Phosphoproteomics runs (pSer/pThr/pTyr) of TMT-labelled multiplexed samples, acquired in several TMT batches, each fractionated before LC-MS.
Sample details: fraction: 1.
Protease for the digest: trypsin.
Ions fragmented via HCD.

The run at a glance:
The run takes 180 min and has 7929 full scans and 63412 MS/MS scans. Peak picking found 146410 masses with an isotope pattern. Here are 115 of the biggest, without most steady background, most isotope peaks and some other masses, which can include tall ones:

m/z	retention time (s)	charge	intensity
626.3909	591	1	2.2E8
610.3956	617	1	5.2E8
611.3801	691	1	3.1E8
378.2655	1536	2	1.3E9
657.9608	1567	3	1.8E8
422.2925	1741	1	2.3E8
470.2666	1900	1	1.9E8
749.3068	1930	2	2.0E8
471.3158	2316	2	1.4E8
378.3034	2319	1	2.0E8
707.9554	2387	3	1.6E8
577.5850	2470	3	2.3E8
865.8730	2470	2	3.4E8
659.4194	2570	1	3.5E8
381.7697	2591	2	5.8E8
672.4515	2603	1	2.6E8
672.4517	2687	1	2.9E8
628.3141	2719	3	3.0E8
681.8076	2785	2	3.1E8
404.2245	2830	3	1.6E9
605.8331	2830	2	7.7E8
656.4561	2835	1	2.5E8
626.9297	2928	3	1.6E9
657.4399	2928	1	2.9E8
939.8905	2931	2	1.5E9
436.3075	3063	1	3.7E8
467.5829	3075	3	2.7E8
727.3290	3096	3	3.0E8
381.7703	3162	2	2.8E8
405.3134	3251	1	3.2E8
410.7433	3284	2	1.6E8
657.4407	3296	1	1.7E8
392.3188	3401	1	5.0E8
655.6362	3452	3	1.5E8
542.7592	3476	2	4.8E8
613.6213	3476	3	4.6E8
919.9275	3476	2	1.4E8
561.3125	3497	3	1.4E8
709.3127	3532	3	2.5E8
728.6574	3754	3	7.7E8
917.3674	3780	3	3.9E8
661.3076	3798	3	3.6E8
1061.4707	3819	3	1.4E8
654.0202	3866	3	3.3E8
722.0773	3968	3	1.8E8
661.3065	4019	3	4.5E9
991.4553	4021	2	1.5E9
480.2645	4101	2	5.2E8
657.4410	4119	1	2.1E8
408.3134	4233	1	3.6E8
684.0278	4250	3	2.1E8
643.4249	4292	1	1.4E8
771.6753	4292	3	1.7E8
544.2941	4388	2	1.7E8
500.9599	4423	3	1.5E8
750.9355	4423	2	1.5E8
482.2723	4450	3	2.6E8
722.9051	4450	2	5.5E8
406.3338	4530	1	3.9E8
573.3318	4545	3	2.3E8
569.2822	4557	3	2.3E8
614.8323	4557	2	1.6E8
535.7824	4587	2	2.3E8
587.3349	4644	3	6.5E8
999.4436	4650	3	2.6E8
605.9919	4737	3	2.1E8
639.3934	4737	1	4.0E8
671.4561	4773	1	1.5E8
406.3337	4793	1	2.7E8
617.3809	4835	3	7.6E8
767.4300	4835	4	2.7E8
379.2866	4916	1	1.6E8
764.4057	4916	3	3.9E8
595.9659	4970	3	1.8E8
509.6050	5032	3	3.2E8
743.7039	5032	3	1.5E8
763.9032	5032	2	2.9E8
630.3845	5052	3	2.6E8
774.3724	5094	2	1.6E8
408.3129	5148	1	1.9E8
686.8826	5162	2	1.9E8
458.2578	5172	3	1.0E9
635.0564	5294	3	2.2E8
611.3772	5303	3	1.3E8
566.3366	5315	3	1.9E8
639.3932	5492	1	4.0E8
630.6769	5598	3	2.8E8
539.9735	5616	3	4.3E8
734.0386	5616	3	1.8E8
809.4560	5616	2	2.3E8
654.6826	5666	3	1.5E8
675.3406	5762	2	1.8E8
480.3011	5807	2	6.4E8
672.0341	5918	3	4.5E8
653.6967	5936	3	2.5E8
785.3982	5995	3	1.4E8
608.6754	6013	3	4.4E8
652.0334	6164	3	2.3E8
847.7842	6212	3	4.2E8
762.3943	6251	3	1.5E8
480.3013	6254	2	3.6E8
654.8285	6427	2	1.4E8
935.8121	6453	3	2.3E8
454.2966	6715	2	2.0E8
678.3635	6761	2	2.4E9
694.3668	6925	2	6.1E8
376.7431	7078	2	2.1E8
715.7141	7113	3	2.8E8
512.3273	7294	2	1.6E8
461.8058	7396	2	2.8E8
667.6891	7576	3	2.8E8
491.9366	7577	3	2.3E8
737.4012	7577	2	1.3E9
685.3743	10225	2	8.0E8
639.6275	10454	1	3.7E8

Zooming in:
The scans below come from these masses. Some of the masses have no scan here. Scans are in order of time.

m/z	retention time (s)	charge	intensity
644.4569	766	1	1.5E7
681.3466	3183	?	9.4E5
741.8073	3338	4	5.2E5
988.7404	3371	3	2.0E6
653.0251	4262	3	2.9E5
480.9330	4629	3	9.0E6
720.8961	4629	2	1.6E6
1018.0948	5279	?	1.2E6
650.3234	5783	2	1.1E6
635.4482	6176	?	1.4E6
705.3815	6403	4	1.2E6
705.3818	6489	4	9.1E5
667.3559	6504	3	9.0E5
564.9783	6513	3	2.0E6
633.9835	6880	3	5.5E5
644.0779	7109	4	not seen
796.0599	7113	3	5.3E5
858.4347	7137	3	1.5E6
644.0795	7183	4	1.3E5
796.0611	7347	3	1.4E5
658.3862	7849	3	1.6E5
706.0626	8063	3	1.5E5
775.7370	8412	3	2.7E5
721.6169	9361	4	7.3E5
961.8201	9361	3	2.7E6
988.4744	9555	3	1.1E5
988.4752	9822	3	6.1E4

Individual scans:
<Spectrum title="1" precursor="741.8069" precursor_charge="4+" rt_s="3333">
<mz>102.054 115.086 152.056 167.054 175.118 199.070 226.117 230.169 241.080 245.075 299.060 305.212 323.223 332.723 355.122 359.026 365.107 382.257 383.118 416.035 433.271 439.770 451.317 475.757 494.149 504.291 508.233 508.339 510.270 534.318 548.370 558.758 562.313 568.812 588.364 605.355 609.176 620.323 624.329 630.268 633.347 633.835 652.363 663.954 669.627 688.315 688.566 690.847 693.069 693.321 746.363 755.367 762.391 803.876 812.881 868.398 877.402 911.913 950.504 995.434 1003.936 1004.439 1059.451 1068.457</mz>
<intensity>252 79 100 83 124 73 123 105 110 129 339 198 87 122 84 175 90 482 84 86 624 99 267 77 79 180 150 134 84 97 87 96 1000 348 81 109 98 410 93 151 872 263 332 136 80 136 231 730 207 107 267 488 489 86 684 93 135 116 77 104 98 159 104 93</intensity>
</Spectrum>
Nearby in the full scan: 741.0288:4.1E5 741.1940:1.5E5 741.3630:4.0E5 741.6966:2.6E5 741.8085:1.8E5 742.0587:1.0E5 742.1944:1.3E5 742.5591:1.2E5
Ranked matches: {"(tmtpro)-QEAES(ph)DS(ph)EDEDEEEDVGK(tmtpro)R": "95%"}
Peak assignments:
175.12 → y1
332.72 → y3 2+
382.26 → y4 2+
439.77 → y5 2+
504.29 → y6 2+
568.81 → y7 2+
690.85 → y9 2+
755.37 → y10 2+
812.88 → y11 2+
877.40 → y12 2+
433.27 → b1
562.31 → b2
633.35 → b3
762.39 → b4
624.33 → y8-H2O 2+
746.36 → y10-H2O 2+
803.88 → y11-H2O 2+
868.40 → y12-H2O 2+
911.91 → y13-H3PO4 2+
534.32 → a2
605.36 → a3
245.08 → int. ED
102.05 → E immonium
305.21 → intact tag

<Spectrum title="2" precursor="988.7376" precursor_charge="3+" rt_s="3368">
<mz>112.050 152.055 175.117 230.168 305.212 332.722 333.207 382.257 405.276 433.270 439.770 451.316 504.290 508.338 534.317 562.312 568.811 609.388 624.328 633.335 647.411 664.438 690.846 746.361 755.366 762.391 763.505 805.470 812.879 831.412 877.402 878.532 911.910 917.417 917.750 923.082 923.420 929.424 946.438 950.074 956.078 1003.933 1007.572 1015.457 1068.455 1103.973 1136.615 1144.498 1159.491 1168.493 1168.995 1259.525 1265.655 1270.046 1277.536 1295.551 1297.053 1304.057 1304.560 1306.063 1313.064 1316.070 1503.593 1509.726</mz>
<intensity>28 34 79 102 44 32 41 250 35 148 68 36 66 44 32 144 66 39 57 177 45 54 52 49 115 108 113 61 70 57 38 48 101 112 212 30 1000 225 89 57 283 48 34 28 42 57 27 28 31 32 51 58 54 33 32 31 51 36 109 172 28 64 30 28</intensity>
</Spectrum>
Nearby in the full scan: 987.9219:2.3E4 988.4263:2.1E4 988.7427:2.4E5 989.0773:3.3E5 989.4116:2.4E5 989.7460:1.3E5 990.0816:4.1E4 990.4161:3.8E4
The same neutral mass as scan 1, in a different charge state. Recurring here: scan 1's y4 2+, y5 2+, y6 2+, y7 2+, y9 2+, y10 2+, y11 2+ and y12 2+.
Ranked matches: {"(tmtpro)-QEAES(ph)DS(ph)EDEDEEEDVGK(tmtpro)R": "98%"}
Peak assignments:
175.12 → y1
664.44 → y3
332.72 → y3 2+
763.51 → y4
382.26 → y4 2+
878.53 → y5
439.77 → y5 2+
1007.57 → y6
504.29 → y6 2+
1136.62 → y7
568.81 → y7 2+
1265.66 → y8
633.34 → y8 2+
690.85 → y9 2+
1509.73 → y10
755.37 → y10 2+
812.88 → y11 2+
877.40 → y12 2+
433.27 → b1
562.31 → b2
762.39 → b4
647.41 → y3-NH3
624.33 → y8-H2O 2+
746.36 → y10-H2O 2+
911.91 → y13-H3PO4 2+
831.41 → b5-H3PO4
946.44 → b6-H3PO4
405.28 → a1
534.32 → a2
956.08 → p-H3PO4 3+
305.21 → intact tag

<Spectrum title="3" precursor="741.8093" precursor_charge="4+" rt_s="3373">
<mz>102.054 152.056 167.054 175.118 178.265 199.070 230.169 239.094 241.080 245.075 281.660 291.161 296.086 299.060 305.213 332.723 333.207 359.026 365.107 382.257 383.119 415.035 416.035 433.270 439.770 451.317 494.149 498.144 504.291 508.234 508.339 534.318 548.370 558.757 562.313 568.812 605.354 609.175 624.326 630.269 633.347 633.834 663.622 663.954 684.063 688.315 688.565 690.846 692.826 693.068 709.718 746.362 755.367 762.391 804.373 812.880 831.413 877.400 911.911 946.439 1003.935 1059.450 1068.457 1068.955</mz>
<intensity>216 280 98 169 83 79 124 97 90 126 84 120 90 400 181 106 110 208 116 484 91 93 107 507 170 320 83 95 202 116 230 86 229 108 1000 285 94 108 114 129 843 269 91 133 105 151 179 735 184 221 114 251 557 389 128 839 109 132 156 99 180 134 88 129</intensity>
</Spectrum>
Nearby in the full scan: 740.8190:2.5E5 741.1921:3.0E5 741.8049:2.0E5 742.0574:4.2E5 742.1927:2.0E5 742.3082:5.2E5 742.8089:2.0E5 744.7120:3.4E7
Same precursor as scan 1. The peaks in common include that scan's y4 2+, y5 2+, y6 2+, y7 2+, y9 2+, y10 2+, y11 2+ and y12 2+.
Ranked matches: {"(tmtpro)-QEAES(ph)DS(ph)EDEDEEEDVGK(tmtpro)R": "95%"}
Peak assignments:
175.12 → y1
332.72 → y3 2+
382.26 → y4 2+
439.77 → y5 2+
504.29 → y6 2+
568.81 → y7 2+
690.85 → y9 2+
755.37 → y10 2+
812.88 → y11 2+
877.40 → y12 2+
433.27 → b1
562.31 → b2
633.35 → b3
762.39 → b4
624.33 → y8-H2O 2+
746.36 → y10-H2O 2+
804.37 → y11-NH3 2+
911.91 → y13-H3PO4 2+
831.41 → b5-H3PO4
946.44 → b6-H3PO4
534.32 → a2
605.35 → a3
245.08 → int. ED
102.05 → E immonium
305.21 → intact tag

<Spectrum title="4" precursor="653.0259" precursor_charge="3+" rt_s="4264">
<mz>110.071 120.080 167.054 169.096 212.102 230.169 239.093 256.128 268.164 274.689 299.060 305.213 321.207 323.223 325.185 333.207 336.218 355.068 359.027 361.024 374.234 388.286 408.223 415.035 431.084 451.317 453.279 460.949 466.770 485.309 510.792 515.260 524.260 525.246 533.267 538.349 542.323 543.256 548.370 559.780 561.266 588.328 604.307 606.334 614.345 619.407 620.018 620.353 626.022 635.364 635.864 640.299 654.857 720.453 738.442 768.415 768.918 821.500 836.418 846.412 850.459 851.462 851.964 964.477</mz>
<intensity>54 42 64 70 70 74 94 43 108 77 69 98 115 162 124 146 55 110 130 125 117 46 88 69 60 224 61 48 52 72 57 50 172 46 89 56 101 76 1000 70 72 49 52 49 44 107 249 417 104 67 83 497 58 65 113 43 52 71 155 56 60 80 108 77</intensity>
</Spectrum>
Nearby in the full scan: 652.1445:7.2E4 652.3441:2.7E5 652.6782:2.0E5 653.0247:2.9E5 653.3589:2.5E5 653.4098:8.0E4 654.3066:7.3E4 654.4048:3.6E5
Ranked matches: {"(tmtpro)-S(ph)PAPVQTATTAPK(tmtpro)": "98%"}
Peak assignments:
451.32 → y1
548.37 → y2
274.69 → y2 2+
619.41 → y3
720.45 → y4
821.50 → y5
640.30 → b3
836.42 → b5
964.48 → b6
542.32 → b3-H3PO4
738.44 → b5-H3PO4
268.16 → int. APV
325.19 → int. PVQ
305.21 → intact tag

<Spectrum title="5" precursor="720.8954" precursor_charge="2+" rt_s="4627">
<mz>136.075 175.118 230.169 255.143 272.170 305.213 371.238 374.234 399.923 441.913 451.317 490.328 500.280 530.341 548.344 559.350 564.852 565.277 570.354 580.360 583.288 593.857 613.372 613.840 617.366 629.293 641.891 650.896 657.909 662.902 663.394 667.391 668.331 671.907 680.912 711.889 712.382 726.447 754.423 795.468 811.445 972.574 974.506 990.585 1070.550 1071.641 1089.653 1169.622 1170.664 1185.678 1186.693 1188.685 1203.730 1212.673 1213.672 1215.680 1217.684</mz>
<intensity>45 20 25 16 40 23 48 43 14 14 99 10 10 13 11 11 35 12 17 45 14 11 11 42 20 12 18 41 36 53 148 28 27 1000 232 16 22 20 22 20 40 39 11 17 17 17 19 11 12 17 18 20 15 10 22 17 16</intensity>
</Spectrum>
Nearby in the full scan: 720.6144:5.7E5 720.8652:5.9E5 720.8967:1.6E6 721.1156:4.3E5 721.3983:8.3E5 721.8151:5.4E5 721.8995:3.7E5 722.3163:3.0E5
Ranked matches: {"(tmtpro)-SRS(ph)LLEVPR": "85%", "(tmtpro)-S(ph)RSLLEVPR": "10%"}
Positional isomers that this scan does not fully resolve.
Peak assignments, taking the likeliest candidate:
175.12 → y1
272.17 → y2
371.24 → y3
500.28 → y4
726.45 → y6
548.34 → b2
1070.55 → b6
1169.62 → b7
255.14 → y2-NH3
795.47 → y7-H3PO4
617.37 → b3-H3PO4
972.57 → b6-H3PO4
1071.64 → b7-H3PO4
671.91 → p-H3PO4 2+
711.89 → p-H2O 2+
712.38 → p-NH3 2+
305.21 → intact tag

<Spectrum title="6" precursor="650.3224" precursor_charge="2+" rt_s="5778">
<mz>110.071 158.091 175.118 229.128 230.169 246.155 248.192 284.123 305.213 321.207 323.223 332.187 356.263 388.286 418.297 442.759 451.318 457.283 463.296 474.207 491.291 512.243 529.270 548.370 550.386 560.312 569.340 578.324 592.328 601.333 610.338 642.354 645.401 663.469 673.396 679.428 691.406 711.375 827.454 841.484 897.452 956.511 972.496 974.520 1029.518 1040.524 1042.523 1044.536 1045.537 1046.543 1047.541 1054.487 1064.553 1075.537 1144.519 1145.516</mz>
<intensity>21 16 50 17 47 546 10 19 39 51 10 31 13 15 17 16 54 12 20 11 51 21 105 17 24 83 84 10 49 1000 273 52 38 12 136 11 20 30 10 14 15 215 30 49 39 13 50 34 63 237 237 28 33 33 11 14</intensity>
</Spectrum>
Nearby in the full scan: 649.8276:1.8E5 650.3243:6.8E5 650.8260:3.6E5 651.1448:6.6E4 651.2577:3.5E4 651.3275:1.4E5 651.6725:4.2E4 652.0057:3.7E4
Ranked matches: {"(tmtpro)-WS(ph)IPADAR": "99%"}
Peak assignments:
175.12 → y1
246.16 → y2
529.27 → y5
642.35 → y6
491.29 → b1
1054.49 → b6
158.09 → y1-NH3
229.13 → y2-NH3
512.24 → y5-NH3
711.38 → y7-H3PO4
560.31 → b2-H3PO4
673.40 → b3-H3PO4
841.48 → b5-H3PO4
956.51 → b6-H3PO4
463.30 → a1
601.33 → p-H3PO4 2+
284.12 → int. PAD
305.21 → intact tag

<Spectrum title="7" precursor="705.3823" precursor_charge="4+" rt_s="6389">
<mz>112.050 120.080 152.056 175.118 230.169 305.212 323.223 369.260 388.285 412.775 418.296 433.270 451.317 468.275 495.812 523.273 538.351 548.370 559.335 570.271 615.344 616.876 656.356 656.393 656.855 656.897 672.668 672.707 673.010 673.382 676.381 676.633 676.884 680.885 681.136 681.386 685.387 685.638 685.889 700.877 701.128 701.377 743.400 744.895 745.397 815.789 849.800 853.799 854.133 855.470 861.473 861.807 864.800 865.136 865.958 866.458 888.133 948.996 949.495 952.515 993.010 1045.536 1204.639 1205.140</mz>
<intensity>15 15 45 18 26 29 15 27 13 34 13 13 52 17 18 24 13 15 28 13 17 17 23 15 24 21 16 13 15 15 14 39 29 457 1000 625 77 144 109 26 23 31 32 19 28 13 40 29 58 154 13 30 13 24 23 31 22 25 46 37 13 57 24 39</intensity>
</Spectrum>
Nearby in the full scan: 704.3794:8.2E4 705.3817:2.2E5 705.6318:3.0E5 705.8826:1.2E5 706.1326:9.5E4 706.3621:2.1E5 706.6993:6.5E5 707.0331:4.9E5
Ranked matches: {"(tmtpro)-K(tmtpro)SPS(ph)LESLSRPPSLGFGNTR": "45%", "(tmtpro)-K(tmtpro)S(ph)PSLESLSRPPSLGFGNTR": "15%", "something unlisted": "40%"}
Positional isomers that this scan does not fully resolve.
Peak assignments, taking the likeliest candidate:
175.12 → y1
1045.54 → y10
523.27 → y10 2+
701.38 → y13 2+
744.90 → y14 2+
865.96 → y16 2+
369.26 → b1 2+
412.78 → b2 2+
949.00 → y18-H3PO4 2+
495.81 → b4-H3PO4 2+
616.88 → b6-H3PO4 2+
656.86 → b6-H2O 2+
680.89 → p-H3PO4 4+
700.88 → p-H2O 4+
701.13 → p-NH3 4+
120.08 → F immonium
305.21 → intact tag
681.14 → p-H3PO4 4+ isotope
681.39 → p-H3PO4 4+ 2nd isotope
745.40 → y14 2+ isotope
866.46 → y16 2+ isotope
949.50 → y18-H3PO4 2+ isotope

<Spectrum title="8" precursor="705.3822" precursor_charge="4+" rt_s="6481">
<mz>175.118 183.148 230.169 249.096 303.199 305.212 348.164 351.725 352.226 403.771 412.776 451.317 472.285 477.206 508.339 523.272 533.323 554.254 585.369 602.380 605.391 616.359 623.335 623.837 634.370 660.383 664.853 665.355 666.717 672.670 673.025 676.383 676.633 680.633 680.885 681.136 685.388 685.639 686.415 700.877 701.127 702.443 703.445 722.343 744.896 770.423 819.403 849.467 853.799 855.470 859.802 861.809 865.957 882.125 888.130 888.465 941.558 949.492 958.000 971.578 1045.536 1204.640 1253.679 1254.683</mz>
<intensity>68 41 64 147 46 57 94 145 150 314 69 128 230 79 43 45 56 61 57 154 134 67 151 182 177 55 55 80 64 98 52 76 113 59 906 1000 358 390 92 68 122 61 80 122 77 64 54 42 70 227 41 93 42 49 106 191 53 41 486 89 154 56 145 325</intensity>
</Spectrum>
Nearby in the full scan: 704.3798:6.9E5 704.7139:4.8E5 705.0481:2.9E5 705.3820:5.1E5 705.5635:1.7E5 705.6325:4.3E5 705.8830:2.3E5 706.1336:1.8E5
Ranked matches: {"(tmtpro)-K(tmtpro)S(ph)PSLESLSRPPSLGFGNTR": "50%", "something unlisted": "50%"}
Peak assignments:
175.12 → y1
1045.54 → y10
523.27 → y10 2+
744.90 → y14 2+
865.96 → y16 2+
958.00 → y18 2+
882.13 → b19 3+
949.49 → y18-NH3 2+
403.77 → b2-H3PO4 2+
680.89 → p-H3PO4 4+
700.88 → p-H2O 4+
701.13 → p-NH3 4+
305.21 → intact tag
681.14 → p-H3PO4 4+ isotope

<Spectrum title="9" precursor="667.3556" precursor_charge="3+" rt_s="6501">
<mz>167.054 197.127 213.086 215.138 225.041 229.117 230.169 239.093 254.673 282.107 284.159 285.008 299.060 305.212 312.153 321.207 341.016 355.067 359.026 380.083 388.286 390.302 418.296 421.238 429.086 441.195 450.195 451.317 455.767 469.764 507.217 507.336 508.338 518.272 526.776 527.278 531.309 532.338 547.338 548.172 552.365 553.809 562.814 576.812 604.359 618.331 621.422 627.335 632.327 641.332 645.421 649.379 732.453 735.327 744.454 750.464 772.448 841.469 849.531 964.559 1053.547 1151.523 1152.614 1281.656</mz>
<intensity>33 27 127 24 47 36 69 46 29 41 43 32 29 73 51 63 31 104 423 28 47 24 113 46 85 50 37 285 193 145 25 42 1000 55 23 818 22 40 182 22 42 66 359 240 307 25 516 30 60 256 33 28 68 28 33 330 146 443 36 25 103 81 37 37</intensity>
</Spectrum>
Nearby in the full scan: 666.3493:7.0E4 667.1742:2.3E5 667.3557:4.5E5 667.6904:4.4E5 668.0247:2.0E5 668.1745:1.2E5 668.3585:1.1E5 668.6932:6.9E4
Ranked matches: {"(tmtpro)-LEGPAS(ph)PDVELGK(tmtpro)": "99%"}
Peak assignments:
451.32 → y1
508.34 → y2
254.67 → y2 2+
621.42 → y3
750.46 → y4
849.53 → y5
964.56 → y6
531.31 → y7 2+
418.30 → b1
547.34 → b2
604.36 → b3
772.45 → b5
1151.52 → b8
732.45 → y4-H2O
841.47 → b6-H3PO4
1053.55 → b8-H3PO4
1152.61 → b9-H3PO4
1281.66 → b10-H3PO4
390.30 → a1
744.45 → a5
213.09 → int. PD
229.12 → int. VE
312.15 → int. PDV
380.08 → int. S(ph)PD
441.20 → int. PDVE
548.17 → int. PAS(ph)PD
305.21 → intact tag

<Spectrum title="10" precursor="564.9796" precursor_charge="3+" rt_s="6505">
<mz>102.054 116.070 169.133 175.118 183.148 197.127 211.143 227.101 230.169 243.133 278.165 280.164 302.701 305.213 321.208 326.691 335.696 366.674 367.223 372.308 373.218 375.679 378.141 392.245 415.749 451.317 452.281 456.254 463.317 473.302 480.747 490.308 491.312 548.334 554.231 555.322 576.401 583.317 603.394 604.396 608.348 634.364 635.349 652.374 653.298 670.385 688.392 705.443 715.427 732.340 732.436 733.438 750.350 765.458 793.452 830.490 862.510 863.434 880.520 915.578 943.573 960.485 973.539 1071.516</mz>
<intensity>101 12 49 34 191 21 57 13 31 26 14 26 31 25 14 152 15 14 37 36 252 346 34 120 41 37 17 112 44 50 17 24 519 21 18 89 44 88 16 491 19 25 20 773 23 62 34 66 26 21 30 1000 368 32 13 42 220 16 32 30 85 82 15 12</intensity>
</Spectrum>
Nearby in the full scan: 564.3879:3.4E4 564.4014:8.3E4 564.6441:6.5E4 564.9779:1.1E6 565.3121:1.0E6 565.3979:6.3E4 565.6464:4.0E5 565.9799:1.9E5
Ranked matches: {"(tmtpro)-SIDLPIQSSLC(cam)R": "90%"}
Peak assignments:
175.12 → y1
750.35 → y6
375.68 → y6 2+
863.43 → y7
960.49 → y8
480.75 → y8 2+
392.25 → b1
733.44 → b4
830.49 → b5
943.57 → b6
732.34 → y6-H2O
366.67 → y6-H2O 2+
715.43 → b4-H2O
705.44 → a4
915.58 → a6
452.28 → int. LPIQ
305.21 → intact tag

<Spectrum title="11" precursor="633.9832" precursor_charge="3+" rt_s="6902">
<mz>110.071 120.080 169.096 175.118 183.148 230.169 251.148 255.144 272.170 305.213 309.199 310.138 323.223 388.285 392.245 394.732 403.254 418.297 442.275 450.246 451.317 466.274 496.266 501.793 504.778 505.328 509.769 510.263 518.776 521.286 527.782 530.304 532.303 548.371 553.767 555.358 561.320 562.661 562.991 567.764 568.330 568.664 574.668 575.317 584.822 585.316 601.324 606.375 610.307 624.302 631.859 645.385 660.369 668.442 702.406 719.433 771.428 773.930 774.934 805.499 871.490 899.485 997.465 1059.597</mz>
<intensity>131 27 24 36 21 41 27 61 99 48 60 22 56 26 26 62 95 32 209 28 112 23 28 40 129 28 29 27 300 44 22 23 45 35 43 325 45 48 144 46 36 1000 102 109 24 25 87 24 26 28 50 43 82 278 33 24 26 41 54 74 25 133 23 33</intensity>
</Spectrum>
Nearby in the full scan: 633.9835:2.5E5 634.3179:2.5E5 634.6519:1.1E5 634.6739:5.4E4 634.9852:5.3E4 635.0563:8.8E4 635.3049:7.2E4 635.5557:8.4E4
Ranked matches: {"(tmtpro)-SAS(ph)LGS(ph)QHLLGLPR": "90%"}
Peak assignments:
175.12 → y1
272.17 → y2
442.28 → y4
555.36 → y5
668.44 → y6
805.50 → y7
403.25 → y7 2+
392.25 → b1
255.14 → y2-NH3
501.79 → y9-H3PO4 2+
1059.60 → y10-H3PO4
530.30 → y10-H3PO4 2+
532.30 → b3-H3PO4
645.39 → b4-H3PO4
702.41 → b5-H3PO4
997.47 → b7-H3PO4
567.76 → b8-H3PO4 2+
624.30 → b9-H3PO4 2+
601.32 → p-H3PO4 3+
110.07 → H immonium
305.21 → intact tag

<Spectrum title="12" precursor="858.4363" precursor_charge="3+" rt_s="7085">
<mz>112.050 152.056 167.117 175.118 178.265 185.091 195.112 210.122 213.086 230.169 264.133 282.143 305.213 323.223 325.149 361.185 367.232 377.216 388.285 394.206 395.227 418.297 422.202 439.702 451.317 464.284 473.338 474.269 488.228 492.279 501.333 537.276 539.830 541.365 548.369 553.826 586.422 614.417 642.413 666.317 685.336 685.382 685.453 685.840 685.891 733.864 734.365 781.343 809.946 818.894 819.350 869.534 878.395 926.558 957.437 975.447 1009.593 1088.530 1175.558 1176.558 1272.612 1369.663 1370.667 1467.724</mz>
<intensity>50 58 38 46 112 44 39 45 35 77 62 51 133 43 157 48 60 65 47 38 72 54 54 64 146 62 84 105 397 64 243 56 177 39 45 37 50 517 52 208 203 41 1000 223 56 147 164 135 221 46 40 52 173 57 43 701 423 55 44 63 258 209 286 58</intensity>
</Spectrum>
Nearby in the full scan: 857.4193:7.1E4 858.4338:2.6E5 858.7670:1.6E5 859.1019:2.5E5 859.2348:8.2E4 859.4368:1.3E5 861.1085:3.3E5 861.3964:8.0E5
Ranked matches: {"(tmtpro)-PVLAPSGT(ph)PPPSIPPDETFGGR": "99%"}
Peak assignments:
175.12 → y1
537.28 → y5
666.32 → y6
781.34 → y7
878.40 → y8
439.70 → y8 2+
975.45 → y9
488.23 → y9 2+
1088.53 → y10
1175.56 → y11
1272.61 → y12
1369.66 → y13
685.34 → y13 2+
733.86 → y14 2+
501.33 → b2
614.42 → b3
685.45 → b4
869.53 → b6
926.56 → b7
325.15 → y6-NH3 2+
957.44 → y9-H2O
1009.59 → b8-H3PO4
473.34 → a2
586.42 → a3
167.12 → int. PP-CO
185.09 → int. PS
195.11 → int. PP
213.09 → int. PD
264.13 → int. PPS-H2O
282.14 → int. PPS
395.23 → int. PPSI
492.28 → int. PPPSI
305.21 → intact tag
685.84 → y13 2+ isotope
734.37 → y14 2+ isotope
1176.56 → y11 isotope
1370.67 → y13 isotope

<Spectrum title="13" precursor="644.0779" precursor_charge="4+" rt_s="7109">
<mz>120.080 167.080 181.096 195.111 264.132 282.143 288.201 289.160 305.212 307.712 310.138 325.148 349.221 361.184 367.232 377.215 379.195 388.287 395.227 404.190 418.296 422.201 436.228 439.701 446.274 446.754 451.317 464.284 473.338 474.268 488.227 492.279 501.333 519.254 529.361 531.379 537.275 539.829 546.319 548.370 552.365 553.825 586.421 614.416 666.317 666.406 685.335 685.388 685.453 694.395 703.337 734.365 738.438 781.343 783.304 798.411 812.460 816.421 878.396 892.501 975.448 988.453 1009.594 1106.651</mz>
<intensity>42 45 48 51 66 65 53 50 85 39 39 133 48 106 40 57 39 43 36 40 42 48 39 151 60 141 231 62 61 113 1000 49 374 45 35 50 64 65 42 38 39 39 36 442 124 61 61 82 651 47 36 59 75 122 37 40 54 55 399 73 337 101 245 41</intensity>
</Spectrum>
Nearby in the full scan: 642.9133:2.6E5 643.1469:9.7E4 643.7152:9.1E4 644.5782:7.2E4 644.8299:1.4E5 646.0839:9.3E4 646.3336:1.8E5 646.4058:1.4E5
Same neutral mass as scan 12, in a different charge state and at about the same time. Recurring here: scan 12's y5, y6, y7, y8, y8 2+, y9, y9 2+ and y13 2+.
Ranked matches: {"(tmtpro)-PVLAPSGT(ph)PPPSIPPDETFGGR": "60%", "(tmtpro)-PVLAPS(ph)GTPPPSIPPDETFGGR": "40%"}
Positional isomers that this scan does not fully resolve.
Peak assignments, taking the likeliest candidate:
289.16 → y3
436.23 → y4
537.28 → y5
666.32 → y6
781.34 → y7
878.40 → y8
439.70 → y8 2+
975.45 → y9
488.23 → y9 2+
685.34 → y13 2+
501.33 → b2
614.42 → b3
685.45 → b4
325.15 → y6-NH3 2+
1009.59 → b8-H3PO4
1106.65 → b9-H3PO4
473.34 → a2
586.42 → a3
195.11 → int. PP
264.13 → int. PPS-H2O
282.14 → int. PPS
310.14 → int. PPD
379.20 → int. PPPS
395.23 → int. PPSI
492.28 → int. PPPSI
120.08 → F immonium
305.21 → intact tag

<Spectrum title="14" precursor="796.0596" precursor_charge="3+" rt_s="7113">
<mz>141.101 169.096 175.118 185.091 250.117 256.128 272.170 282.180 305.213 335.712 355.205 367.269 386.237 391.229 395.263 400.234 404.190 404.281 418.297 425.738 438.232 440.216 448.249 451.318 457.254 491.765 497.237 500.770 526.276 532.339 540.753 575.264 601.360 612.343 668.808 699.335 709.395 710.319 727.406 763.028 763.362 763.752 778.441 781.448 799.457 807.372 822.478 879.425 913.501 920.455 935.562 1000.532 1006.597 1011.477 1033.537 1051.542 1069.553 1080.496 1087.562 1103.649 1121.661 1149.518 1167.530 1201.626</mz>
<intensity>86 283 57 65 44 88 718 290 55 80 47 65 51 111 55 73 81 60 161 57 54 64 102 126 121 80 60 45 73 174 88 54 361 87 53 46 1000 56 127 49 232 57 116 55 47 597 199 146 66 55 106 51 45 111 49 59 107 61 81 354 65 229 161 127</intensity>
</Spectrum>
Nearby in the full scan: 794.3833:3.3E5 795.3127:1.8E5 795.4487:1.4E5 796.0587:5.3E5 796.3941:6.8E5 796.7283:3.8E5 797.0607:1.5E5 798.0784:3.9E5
Ranked matches: {"(tmtpro)-LNS(ph)PTNSSPALLPSAVT(ph)PR": "95%"}
Peak assignments:
175.12 → y1
272.17 → y2
710.32 → y6
807.37 → y7
404.19 → y7 2+
920.46 → y8
1033.54 → y9
1201.63 → y11
418.30 → b1
532.34 → b2
699.34 → b3
1011.48 → b6
355.21 → y3-H3PO4
612.34 → y6-H3PO4
709.40 → y7-H3PO4
822.48 → y8-H3PO4
935.56 → y9-H3PO4
1006.60 → y10-H3PO4
1103.65 → y11-H3PO4
601.36 → b3-H3PO4
799.46 → b5-H3PO4
879.43 → b5-H2O
913.50 → b6-H3PO4
1000.53 → b7-H3PO4
1080.50 → b7-H2O
1087.56 → b8-H3PO4
1167.53 → b8-H2O
141.10 → int. PA-CO
169.10 → int. PA
185.09 → int. SP
256.13 → int. SPA
282.18 → int. PAL
395.26 → int. PALL
305.21 → intact tag

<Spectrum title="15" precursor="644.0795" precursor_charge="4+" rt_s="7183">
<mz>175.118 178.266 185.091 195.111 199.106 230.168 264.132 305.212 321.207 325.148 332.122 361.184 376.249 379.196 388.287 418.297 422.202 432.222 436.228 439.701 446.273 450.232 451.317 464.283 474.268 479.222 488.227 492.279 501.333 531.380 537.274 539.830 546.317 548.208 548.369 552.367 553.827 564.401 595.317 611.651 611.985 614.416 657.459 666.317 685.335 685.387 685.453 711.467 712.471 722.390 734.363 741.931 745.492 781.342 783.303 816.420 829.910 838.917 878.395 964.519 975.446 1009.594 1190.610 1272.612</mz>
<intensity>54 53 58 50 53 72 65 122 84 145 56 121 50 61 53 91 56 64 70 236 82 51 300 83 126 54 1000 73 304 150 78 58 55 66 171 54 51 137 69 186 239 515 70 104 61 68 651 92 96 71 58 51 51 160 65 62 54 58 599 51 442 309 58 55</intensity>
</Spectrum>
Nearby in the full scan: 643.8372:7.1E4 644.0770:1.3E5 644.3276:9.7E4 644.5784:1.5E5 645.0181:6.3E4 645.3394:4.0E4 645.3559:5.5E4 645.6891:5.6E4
Same neutral mass as scan 12, in a different charge state, but 2 min later. The peaks in common include scan 12's y6, y7, y8, y8 2+, y9, y9 2+, y12 and y13 2+.
Ranked matches: {"(tmtpro)-PVLAPSGT(ph)PPPSIPPDETFGGR": "60%", "(tmtpro)-PVLAPS(ph)GTPPPSIPPDETFGGR": "40%"}
Positional isomers that this scan does not fully resolve.
Peak assignments, taking the likeliest candidate:
175.12 → y1
436.23 → y4
537.27 → y5
666.32 → y6
781.34 → y7
878.40 → y8
439.70 → y8 2+
975.45 → y9
488.23 → y9 2+
1272.61 → y12
685.34 → y13 2+
501.33 → b2
614.42 → b3
685.45 → b4
325.15 → y6-NH3 2+
479.22 → y9-H2O 2+
1009.59 → b8-H3PO4
657.46 → a4
185.09 → int. PS
195.11 → int. PP
379.20 → int. PPPS
492.28 → int. PPPSI
305.21 → intact tag

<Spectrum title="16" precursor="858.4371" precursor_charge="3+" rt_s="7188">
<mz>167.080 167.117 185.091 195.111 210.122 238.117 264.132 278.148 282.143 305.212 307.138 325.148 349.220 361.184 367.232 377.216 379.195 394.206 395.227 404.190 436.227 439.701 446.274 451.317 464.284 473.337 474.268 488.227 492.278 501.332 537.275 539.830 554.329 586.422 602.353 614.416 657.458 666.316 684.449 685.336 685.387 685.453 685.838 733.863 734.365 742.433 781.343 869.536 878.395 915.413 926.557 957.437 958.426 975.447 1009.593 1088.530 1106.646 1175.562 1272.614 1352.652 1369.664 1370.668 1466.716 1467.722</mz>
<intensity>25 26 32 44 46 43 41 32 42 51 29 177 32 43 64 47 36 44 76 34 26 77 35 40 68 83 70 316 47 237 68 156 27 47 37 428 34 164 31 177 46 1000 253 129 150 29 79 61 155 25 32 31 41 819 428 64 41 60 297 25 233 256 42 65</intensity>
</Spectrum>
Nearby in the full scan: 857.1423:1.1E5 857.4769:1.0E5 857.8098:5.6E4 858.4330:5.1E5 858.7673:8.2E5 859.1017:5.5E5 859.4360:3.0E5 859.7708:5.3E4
Same precursor as scan 12, but 2 min later. Shared peaks include scan 12's y9, y9 2+, y10, y11, y12, y13, y13 2+ and y14 2+.
Ranked matches: {"(tmtpro)-PVLAPSGT(ph)PPPSIPPDETFGGR": "99%"}
Peak assignments:
436.23 → y4
537.28 → y5
666.32 → y6
781.34 → y7
878.40 → y8
439.70 → y8 2+
975.45 → y9
488.23 → y9 2+
1088.53 → y10
1175.56 → y11
1272.61 → y12
1369.66 → y13
685.34 → y13 2+
1466.72 → y14
733.86 → y14 2+
501.33 → b2
614.42 → b3
685.45 → b4
869.54 → b6
926.56 → b7
325.15 → y6-NH3 2+
957.44 → y9-H2O
958.43 → y9-NH3
1009.59 → b8-H3PO4
1106.65 → b9-H3PO4
473.34 → a2
586.42 → a3
657.46 → a4
167.08 → int. PS-H2O
167.12 → int. PP-CO
185.09 → int. PS
195.11 → int. PP
264.13 → int. PPS-H2O
282.14 → int. PPS
379.20 → int. PPPS
395.23 → int. PPSI
492.28 → int. PPPSI
305.21 → intact tag
685.84 → y13 2+ isotope
734.37 → y14 2+ isotope
1370.67 → y13 isotope
1467.72 → y14 isotope

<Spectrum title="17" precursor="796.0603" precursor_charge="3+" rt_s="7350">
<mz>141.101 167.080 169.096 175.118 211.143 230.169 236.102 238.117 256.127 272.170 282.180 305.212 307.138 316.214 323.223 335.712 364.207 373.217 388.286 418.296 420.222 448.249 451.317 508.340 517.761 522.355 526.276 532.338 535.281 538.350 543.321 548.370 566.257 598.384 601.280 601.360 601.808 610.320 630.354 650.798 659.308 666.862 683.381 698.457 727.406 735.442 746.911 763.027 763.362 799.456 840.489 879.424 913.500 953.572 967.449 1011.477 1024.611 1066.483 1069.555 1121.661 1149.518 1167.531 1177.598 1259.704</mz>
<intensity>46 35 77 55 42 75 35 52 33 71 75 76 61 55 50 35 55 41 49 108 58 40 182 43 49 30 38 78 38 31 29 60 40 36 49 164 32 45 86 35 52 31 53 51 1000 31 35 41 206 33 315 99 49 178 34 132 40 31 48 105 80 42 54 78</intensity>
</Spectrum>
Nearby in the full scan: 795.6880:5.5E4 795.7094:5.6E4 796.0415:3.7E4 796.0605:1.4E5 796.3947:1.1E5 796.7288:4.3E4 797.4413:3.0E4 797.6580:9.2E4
The same precursor as scan 14, but 4 min later. A modification may sit on another residue here, which would move the fragments between the two sites. The peaks in common include scan 14's b1, b2, b6, y1 and y2.
Ranked matches: {"(tmtpro)-LNS(ph)PTNSS(ph)PALLPSAVTPR": "85%", "(tmtpro)-LNS(ph)PTNS(ph)SPALLPSAVTPR": "10%"}
Positional isomers that this scan does not fully resolve.
Peak assignments, taking the likeliest candidate:
175.12 → y1
272.17 → y2
373.22 → y3
543.32 → y5
630.35 → y6
727.41 → y7
364.21 → y7 2+
840.49 → y8
953.57 → y9
1024.61 → y10
1121.66 → y11
418.30 → b1
532.34 → b2
1011.48 → b6
746.91 → y15-H3PO4 2+
601.36 → b3-H3PO4
799.46 → b5-H3PO4
879.42 → b5-H2O
913.50 → b6-H3PO4
1167.53 → b8-H3PO4
141.10 → int. PA-CO
169.10 → int. PA
211.14 → int. LP
238.12 → int. PSA-H2O
256.13 → int. PSA
282.18 → int. PAL
305.21 → intact tag

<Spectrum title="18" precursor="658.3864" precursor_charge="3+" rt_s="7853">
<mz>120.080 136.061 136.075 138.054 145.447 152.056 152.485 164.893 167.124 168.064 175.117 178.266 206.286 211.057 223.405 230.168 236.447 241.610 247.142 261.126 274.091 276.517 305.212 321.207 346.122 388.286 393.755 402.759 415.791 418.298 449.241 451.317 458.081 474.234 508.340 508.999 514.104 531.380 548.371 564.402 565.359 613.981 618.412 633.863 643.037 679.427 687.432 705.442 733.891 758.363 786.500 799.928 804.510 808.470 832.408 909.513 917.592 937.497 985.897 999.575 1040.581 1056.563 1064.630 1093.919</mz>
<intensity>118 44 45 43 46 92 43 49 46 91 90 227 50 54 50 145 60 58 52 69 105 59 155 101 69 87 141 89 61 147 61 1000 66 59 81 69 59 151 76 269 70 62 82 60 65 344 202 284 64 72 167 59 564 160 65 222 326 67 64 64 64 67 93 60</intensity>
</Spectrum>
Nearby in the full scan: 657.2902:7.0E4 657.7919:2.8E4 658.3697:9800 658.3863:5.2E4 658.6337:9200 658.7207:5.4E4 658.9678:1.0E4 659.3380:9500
Ranked matches: {"(tmtpro)-IISSVIM(ox)TEDIK(tmtpro)": "99%"}
Peak assignments:
451.32 → y1
564.40 → y2
679.43 → y3
808.47 → y4
909.51 → y5
418.30 → b1
531.38 → b2
618.41 → b3
705.44 → b4
804.51 → b5
917.59 → b6
1064.63 → b7
687.43 → b4-H2O
786.50 → b5-H2O
261.13 → int. IM(ox)
346.12 → int. TED
305.21 → intact tag

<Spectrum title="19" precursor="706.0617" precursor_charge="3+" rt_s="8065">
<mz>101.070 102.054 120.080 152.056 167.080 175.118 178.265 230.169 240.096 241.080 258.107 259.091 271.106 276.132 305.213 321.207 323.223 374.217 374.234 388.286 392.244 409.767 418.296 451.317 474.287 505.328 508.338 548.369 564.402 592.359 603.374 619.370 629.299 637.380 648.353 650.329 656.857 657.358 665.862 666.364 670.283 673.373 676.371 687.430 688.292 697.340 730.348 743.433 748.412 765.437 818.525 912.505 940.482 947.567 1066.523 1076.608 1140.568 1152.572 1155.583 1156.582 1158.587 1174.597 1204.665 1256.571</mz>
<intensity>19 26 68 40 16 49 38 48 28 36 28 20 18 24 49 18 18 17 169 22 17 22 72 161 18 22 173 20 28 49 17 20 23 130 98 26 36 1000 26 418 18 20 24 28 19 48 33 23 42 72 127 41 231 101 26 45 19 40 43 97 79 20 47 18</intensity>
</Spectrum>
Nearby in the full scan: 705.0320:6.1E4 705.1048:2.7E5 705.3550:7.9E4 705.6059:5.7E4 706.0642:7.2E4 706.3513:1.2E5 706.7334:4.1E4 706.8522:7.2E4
Ranked matches: {"(tmtpro)-ISSLLEEQFQQ(deam)GK(tmtpro)": "99%"}
Peak assignments:
451.32 → y1
508.34 → y2
637.38 → y3
765.44 → y4
912.51 → y5
418.30 → b1
505.33 → b2
592.36 → b3
818.53 → b5
947.57 → b6
1076.61 → b7
1204.67 → b8
619.37 → y3-H2O
748.41 → y4-NH3
1152.57 → y7-NH3
687.43 → b4-H2O
101.07 → Q immonium
102.05 → E immonium
120.08 → F immonium
305.21 → intact tag

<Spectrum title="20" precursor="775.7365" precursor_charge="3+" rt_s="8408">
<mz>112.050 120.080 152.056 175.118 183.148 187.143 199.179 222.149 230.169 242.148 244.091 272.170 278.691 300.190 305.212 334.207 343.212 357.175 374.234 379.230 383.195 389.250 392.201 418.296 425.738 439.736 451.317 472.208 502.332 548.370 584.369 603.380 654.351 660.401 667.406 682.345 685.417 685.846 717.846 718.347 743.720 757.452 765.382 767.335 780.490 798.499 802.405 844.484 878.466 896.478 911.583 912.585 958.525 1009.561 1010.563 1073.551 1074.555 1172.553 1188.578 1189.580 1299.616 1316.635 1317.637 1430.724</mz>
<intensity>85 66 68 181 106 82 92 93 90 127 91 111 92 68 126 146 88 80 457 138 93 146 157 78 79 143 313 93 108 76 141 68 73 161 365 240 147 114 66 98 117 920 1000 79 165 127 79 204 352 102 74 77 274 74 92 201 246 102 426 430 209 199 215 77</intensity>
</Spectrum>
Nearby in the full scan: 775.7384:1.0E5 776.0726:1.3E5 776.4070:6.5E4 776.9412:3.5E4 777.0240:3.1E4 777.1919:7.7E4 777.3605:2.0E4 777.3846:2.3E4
Ranked matches: {"(tmtpro)-S(ph)PLTILQDDNSPGTLTLR": "99%"}
Peak assignments:
175.12 → y1
389.25 → y3
502.33 → y4
603.38 → y5
660.40 → y6
757.45 → y7
379.23 → y7 2+
844.48 → y8
958.53 → y9
1073.55 → y10
1188.58 → y11
1316.64 → y12
472.21 → b1
682.35 → b3
896.48 → b5
1009.56 → b6
1299.62 → y12-NH3
584.37 → b3-H3PO4
685.42 → b4-H3PO4
765.38 → b4-H2O
798.50 → b5-H3PO4
878.47 → b5-H2O
911.58 → b6-H3PO4
654.35 → a3
242.15 → int. LQ
244.09 → int. QD
357.18 → int. LQD
305.21 → intact tag
912.59 → b6-H3PO4 isotope
1010.56 → b6 isotope
1074.56 → y10 isotope
1189.58 → y11 isotope
1317.64 → y12 isotope

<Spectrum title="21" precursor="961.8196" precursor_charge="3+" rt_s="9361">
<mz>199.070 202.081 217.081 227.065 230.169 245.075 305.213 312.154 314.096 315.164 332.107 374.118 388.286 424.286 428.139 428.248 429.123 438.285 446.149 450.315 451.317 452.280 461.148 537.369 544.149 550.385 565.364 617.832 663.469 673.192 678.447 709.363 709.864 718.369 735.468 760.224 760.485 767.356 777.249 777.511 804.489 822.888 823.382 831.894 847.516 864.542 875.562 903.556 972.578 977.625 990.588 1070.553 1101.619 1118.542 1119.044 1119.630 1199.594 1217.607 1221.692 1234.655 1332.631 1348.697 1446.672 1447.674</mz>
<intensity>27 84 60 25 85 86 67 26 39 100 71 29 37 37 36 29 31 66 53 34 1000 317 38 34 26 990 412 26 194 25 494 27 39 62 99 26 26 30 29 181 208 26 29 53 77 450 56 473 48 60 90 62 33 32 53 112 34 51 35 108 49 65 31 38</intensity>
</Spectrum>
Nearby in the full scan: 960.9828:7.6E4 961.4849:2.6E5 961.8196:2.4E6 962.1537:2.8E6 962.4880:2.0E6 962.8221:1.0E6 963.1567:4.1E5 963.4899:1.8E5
Ranked matches: {"(tmtpro)-FIIGS(ph)VSEDNSEDEISNLVK(tmtpro)": "98%"}
Peak assignments:
451.32 → y1
550.39 → y2
663.47 → y3
777.51 → y4
864.54 → y5
977.63 → y6
1221.69 → y8
452.28 → b1
565.36 → b2
678.45 → b3
735.47 → b4
1217.61 → b8
1332.63 → b9
1446.67 → b10
760.49 → y4-NH3
847.52 → y5-NH3
804.49 → b5-H3PO4
903.56 → b6-H3PO4
990.59 → b7-H3PO4
1070.55 → b7-H2O
1119.63 → b8-H3PO4
1199.59 → b8-H2O
1234.66 → b9-H3PO4
1348.70 → b10-H3PO4
424.29 → a1
537.37 → a2
199.07 → int. SE-H2O
202.08 → int. NS
217.08 → int. SE
227.07 → int. ED-H2O
245.08 → int. ED
314.10 → int. SED-H2O
315.16 → int. ISN
332.11 → int. SED
374.12 → int. EDE
428.25 → int. ISNL
446.15 → int. SEDN
461.15 → int. SEDE
305.21 → intact tag
1447.67 → b10 isotope

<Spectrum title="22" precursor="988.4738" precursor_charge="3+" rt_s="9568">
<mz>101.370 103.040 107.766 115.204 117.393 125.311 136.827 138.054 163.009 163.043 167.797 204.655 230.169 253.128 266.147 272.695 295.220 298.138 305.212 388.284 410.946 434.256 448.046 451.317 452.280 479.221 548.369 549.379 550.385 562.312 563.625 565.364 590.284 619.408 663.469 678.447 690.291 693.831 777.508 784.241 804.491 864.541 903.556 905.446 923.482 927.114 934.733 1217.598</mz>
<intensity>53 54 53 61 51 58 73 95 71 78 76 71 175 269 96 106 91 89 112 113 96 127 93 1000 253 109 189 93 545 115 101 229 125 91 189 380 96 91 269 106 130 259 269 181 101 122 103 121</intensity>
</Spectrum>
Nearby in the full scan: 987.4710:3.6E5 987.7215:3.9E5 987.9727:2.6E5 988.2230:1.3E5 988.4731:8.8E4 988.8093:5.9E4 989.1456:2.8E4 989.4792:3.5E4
Against scan 21, this peptide measures about 79.96 Da heavier. The peaks in common include scan 21's b2, b3, b8, y1, y2, y3, y4 and y5.
Ranked matches: {"(tmtpro)-FIIGS(ph)VSEDNS(ph)EDEISNLVK(tmtpro)": "60%", "(tmtpro)-FIIGS(ph)VS(ph)EDNSEDEISNLVK(tmtpro)": "25%", "(tmtpro)-FIIGSVS(ph)EDNS(ph)EDEISNLVK(tmtpro)": "10%"}
Positional isomers that this scan does not fully resolve.
Peak assignments, taking the likeliest candidate:
451.32 → y1
550.39 → y2
663.47 → y3
777.51 → y4
864.54 → y5
452.28 → b1
565.36 → b2
678.45 → b3
1217.60 → b8
804.49 → b5-H3PO4
903.56 → b6-H3PO4
305.21 → intact tag

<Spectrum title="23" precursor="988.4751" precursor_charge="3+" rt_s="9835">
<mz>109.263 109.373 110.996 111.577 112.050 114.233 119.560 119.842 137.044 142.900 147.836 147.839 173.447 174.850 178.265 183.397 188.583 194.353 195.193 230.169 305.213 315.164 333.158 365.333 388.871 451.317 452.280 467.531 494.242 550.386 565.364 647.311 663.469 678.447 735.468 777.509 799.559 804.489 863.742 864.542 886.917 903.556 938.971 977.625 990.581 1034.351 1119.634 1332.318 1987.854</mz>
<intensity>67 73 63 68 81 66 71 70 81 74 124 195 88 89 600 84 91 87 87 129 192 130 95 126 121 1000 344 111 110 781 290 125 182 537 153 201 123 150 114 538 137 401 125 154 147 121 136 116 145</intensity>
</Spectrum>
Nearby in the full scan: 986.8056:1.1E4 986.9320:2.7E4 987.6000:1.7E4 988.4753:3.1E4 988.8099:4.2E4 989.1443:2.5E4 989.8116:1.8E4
Against scan 21, the neutral mass is about 79.97 Da heavier. The peaks in common include that scan's b3, b4, y1, y2, y3, y4, y5 and y6.
Ranked matches: {"(tmtpro)-FIIGS(ph)VSEDNS(ph)EDEISNLVK(tmtpro)": "85%", "(tmtpro)-FIIGSVS(ph)EDNS(ph)EDEISNLVK(tmtpro)": "10%"}
Positional isomers that this scan does not fully resolve.
Peak assignments, taking the likeliest candidate:
451.32 → y1
550.39 → y2
663.47 → y3
777.51 → y4
864.54 → y5
977.63 → y6
452.28 → b1
565.36 → b2
678.45 → b3
735.47 → b4
804.49 → b5-H3PO4
903.56 → b6-H3PO4
990.58 → b7-H3PO4
1119.63 → b8-H3PO4
315.16 → int. ISN
305.21 → intact tag

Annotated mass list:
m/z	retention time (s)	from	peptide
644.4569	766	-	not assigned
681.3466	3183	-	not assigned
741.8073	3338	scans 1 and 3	(tmtpro)-QEAES(ph)DS(ph)EDEDEEEDVGK(tmtpro)R
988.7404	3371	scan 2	(tmtpro)-QEAES(ph)DS(ph)EDEDEEEDVGK(tmtpro)R
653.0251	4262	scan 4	(tmtpro)-S(ph)PAPVQTATTAPK(tmtpro)
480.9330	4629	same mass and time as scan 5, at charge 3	(tmtpro)-SRS(ph)LLEVPR (site uncertain)
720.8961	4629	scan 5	(tmtpro)-SRS(ph)LLEVPR (site uncertain)
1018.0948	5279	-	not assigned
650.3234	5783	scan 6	(tmtpro)-WS(ph)IPADAR
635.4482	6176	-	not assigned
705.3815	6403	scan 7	(tmtpro)-K(tmtpro)SPS(ph)LESLSRPPSLGFGNTR (only a guess)
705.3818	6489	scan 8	(tmtpro)-K(tmtpro)S(ph)PSLESLSRPPSLGFGNTR (uncertain)
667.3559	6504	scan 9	(tmtpro)-LEGPAS(ph)PDVELGK(tmtpro)
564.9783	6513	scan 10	(tmtpro)-SIDLPIQSSLC(cam)R
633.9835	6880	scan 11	(tmtpro)-SAS(ph)LGS(ph)QHLLGLPR
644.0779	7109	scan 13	(tmtpro)-PVLAPSGT(ph)PPPSIPPDETFGGR (site uncertain)
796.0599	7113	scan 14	(tmtpro)-LNS(ph)PTNSSPALLPSAVT(ph)PR
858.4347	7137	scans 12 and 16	(tmtpro)-PVLAPSGT(ph)PPPSIPPDETFGGR
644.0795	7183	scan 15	(tmtpro)-PVLAPSGT(ph)PPPSIPPDETFGGR (site uncertain)
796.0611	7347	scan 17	(tmtpro)-LNS(ph)PTNSS(ph)PALLPSAVTPR (site uncertain)
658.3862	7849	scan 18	(tmtpro)-IISSVIM(ox)TEDIK(tmtpro)
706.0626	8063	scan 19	(tmtpro)-ISSLLEEQFQQ(deam)GK(tmtpro)
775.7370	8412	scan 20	(tmtpro)-S(ph)PLTILQDDNSPGTLTLR
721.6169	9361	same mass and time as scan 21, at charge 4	(tmtpro)-FIIGS(ph)VSEDNSEDEISNLVK(tmtpro)
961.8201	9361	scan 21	(tmtpro)-FIIGS(ph)VSEDNSEDEISNLVK(tmtpro)
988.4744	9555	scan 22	(tmtpro)-FIIGS(ph)VSEDNS(ph)EDEISNLVK(tmtpro) (site uncertain)
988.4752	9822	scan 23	(tmtpro)-FIIGS(ph)VSEDNS(ph)EDEISNLVK(tmtpro) (site uncertain)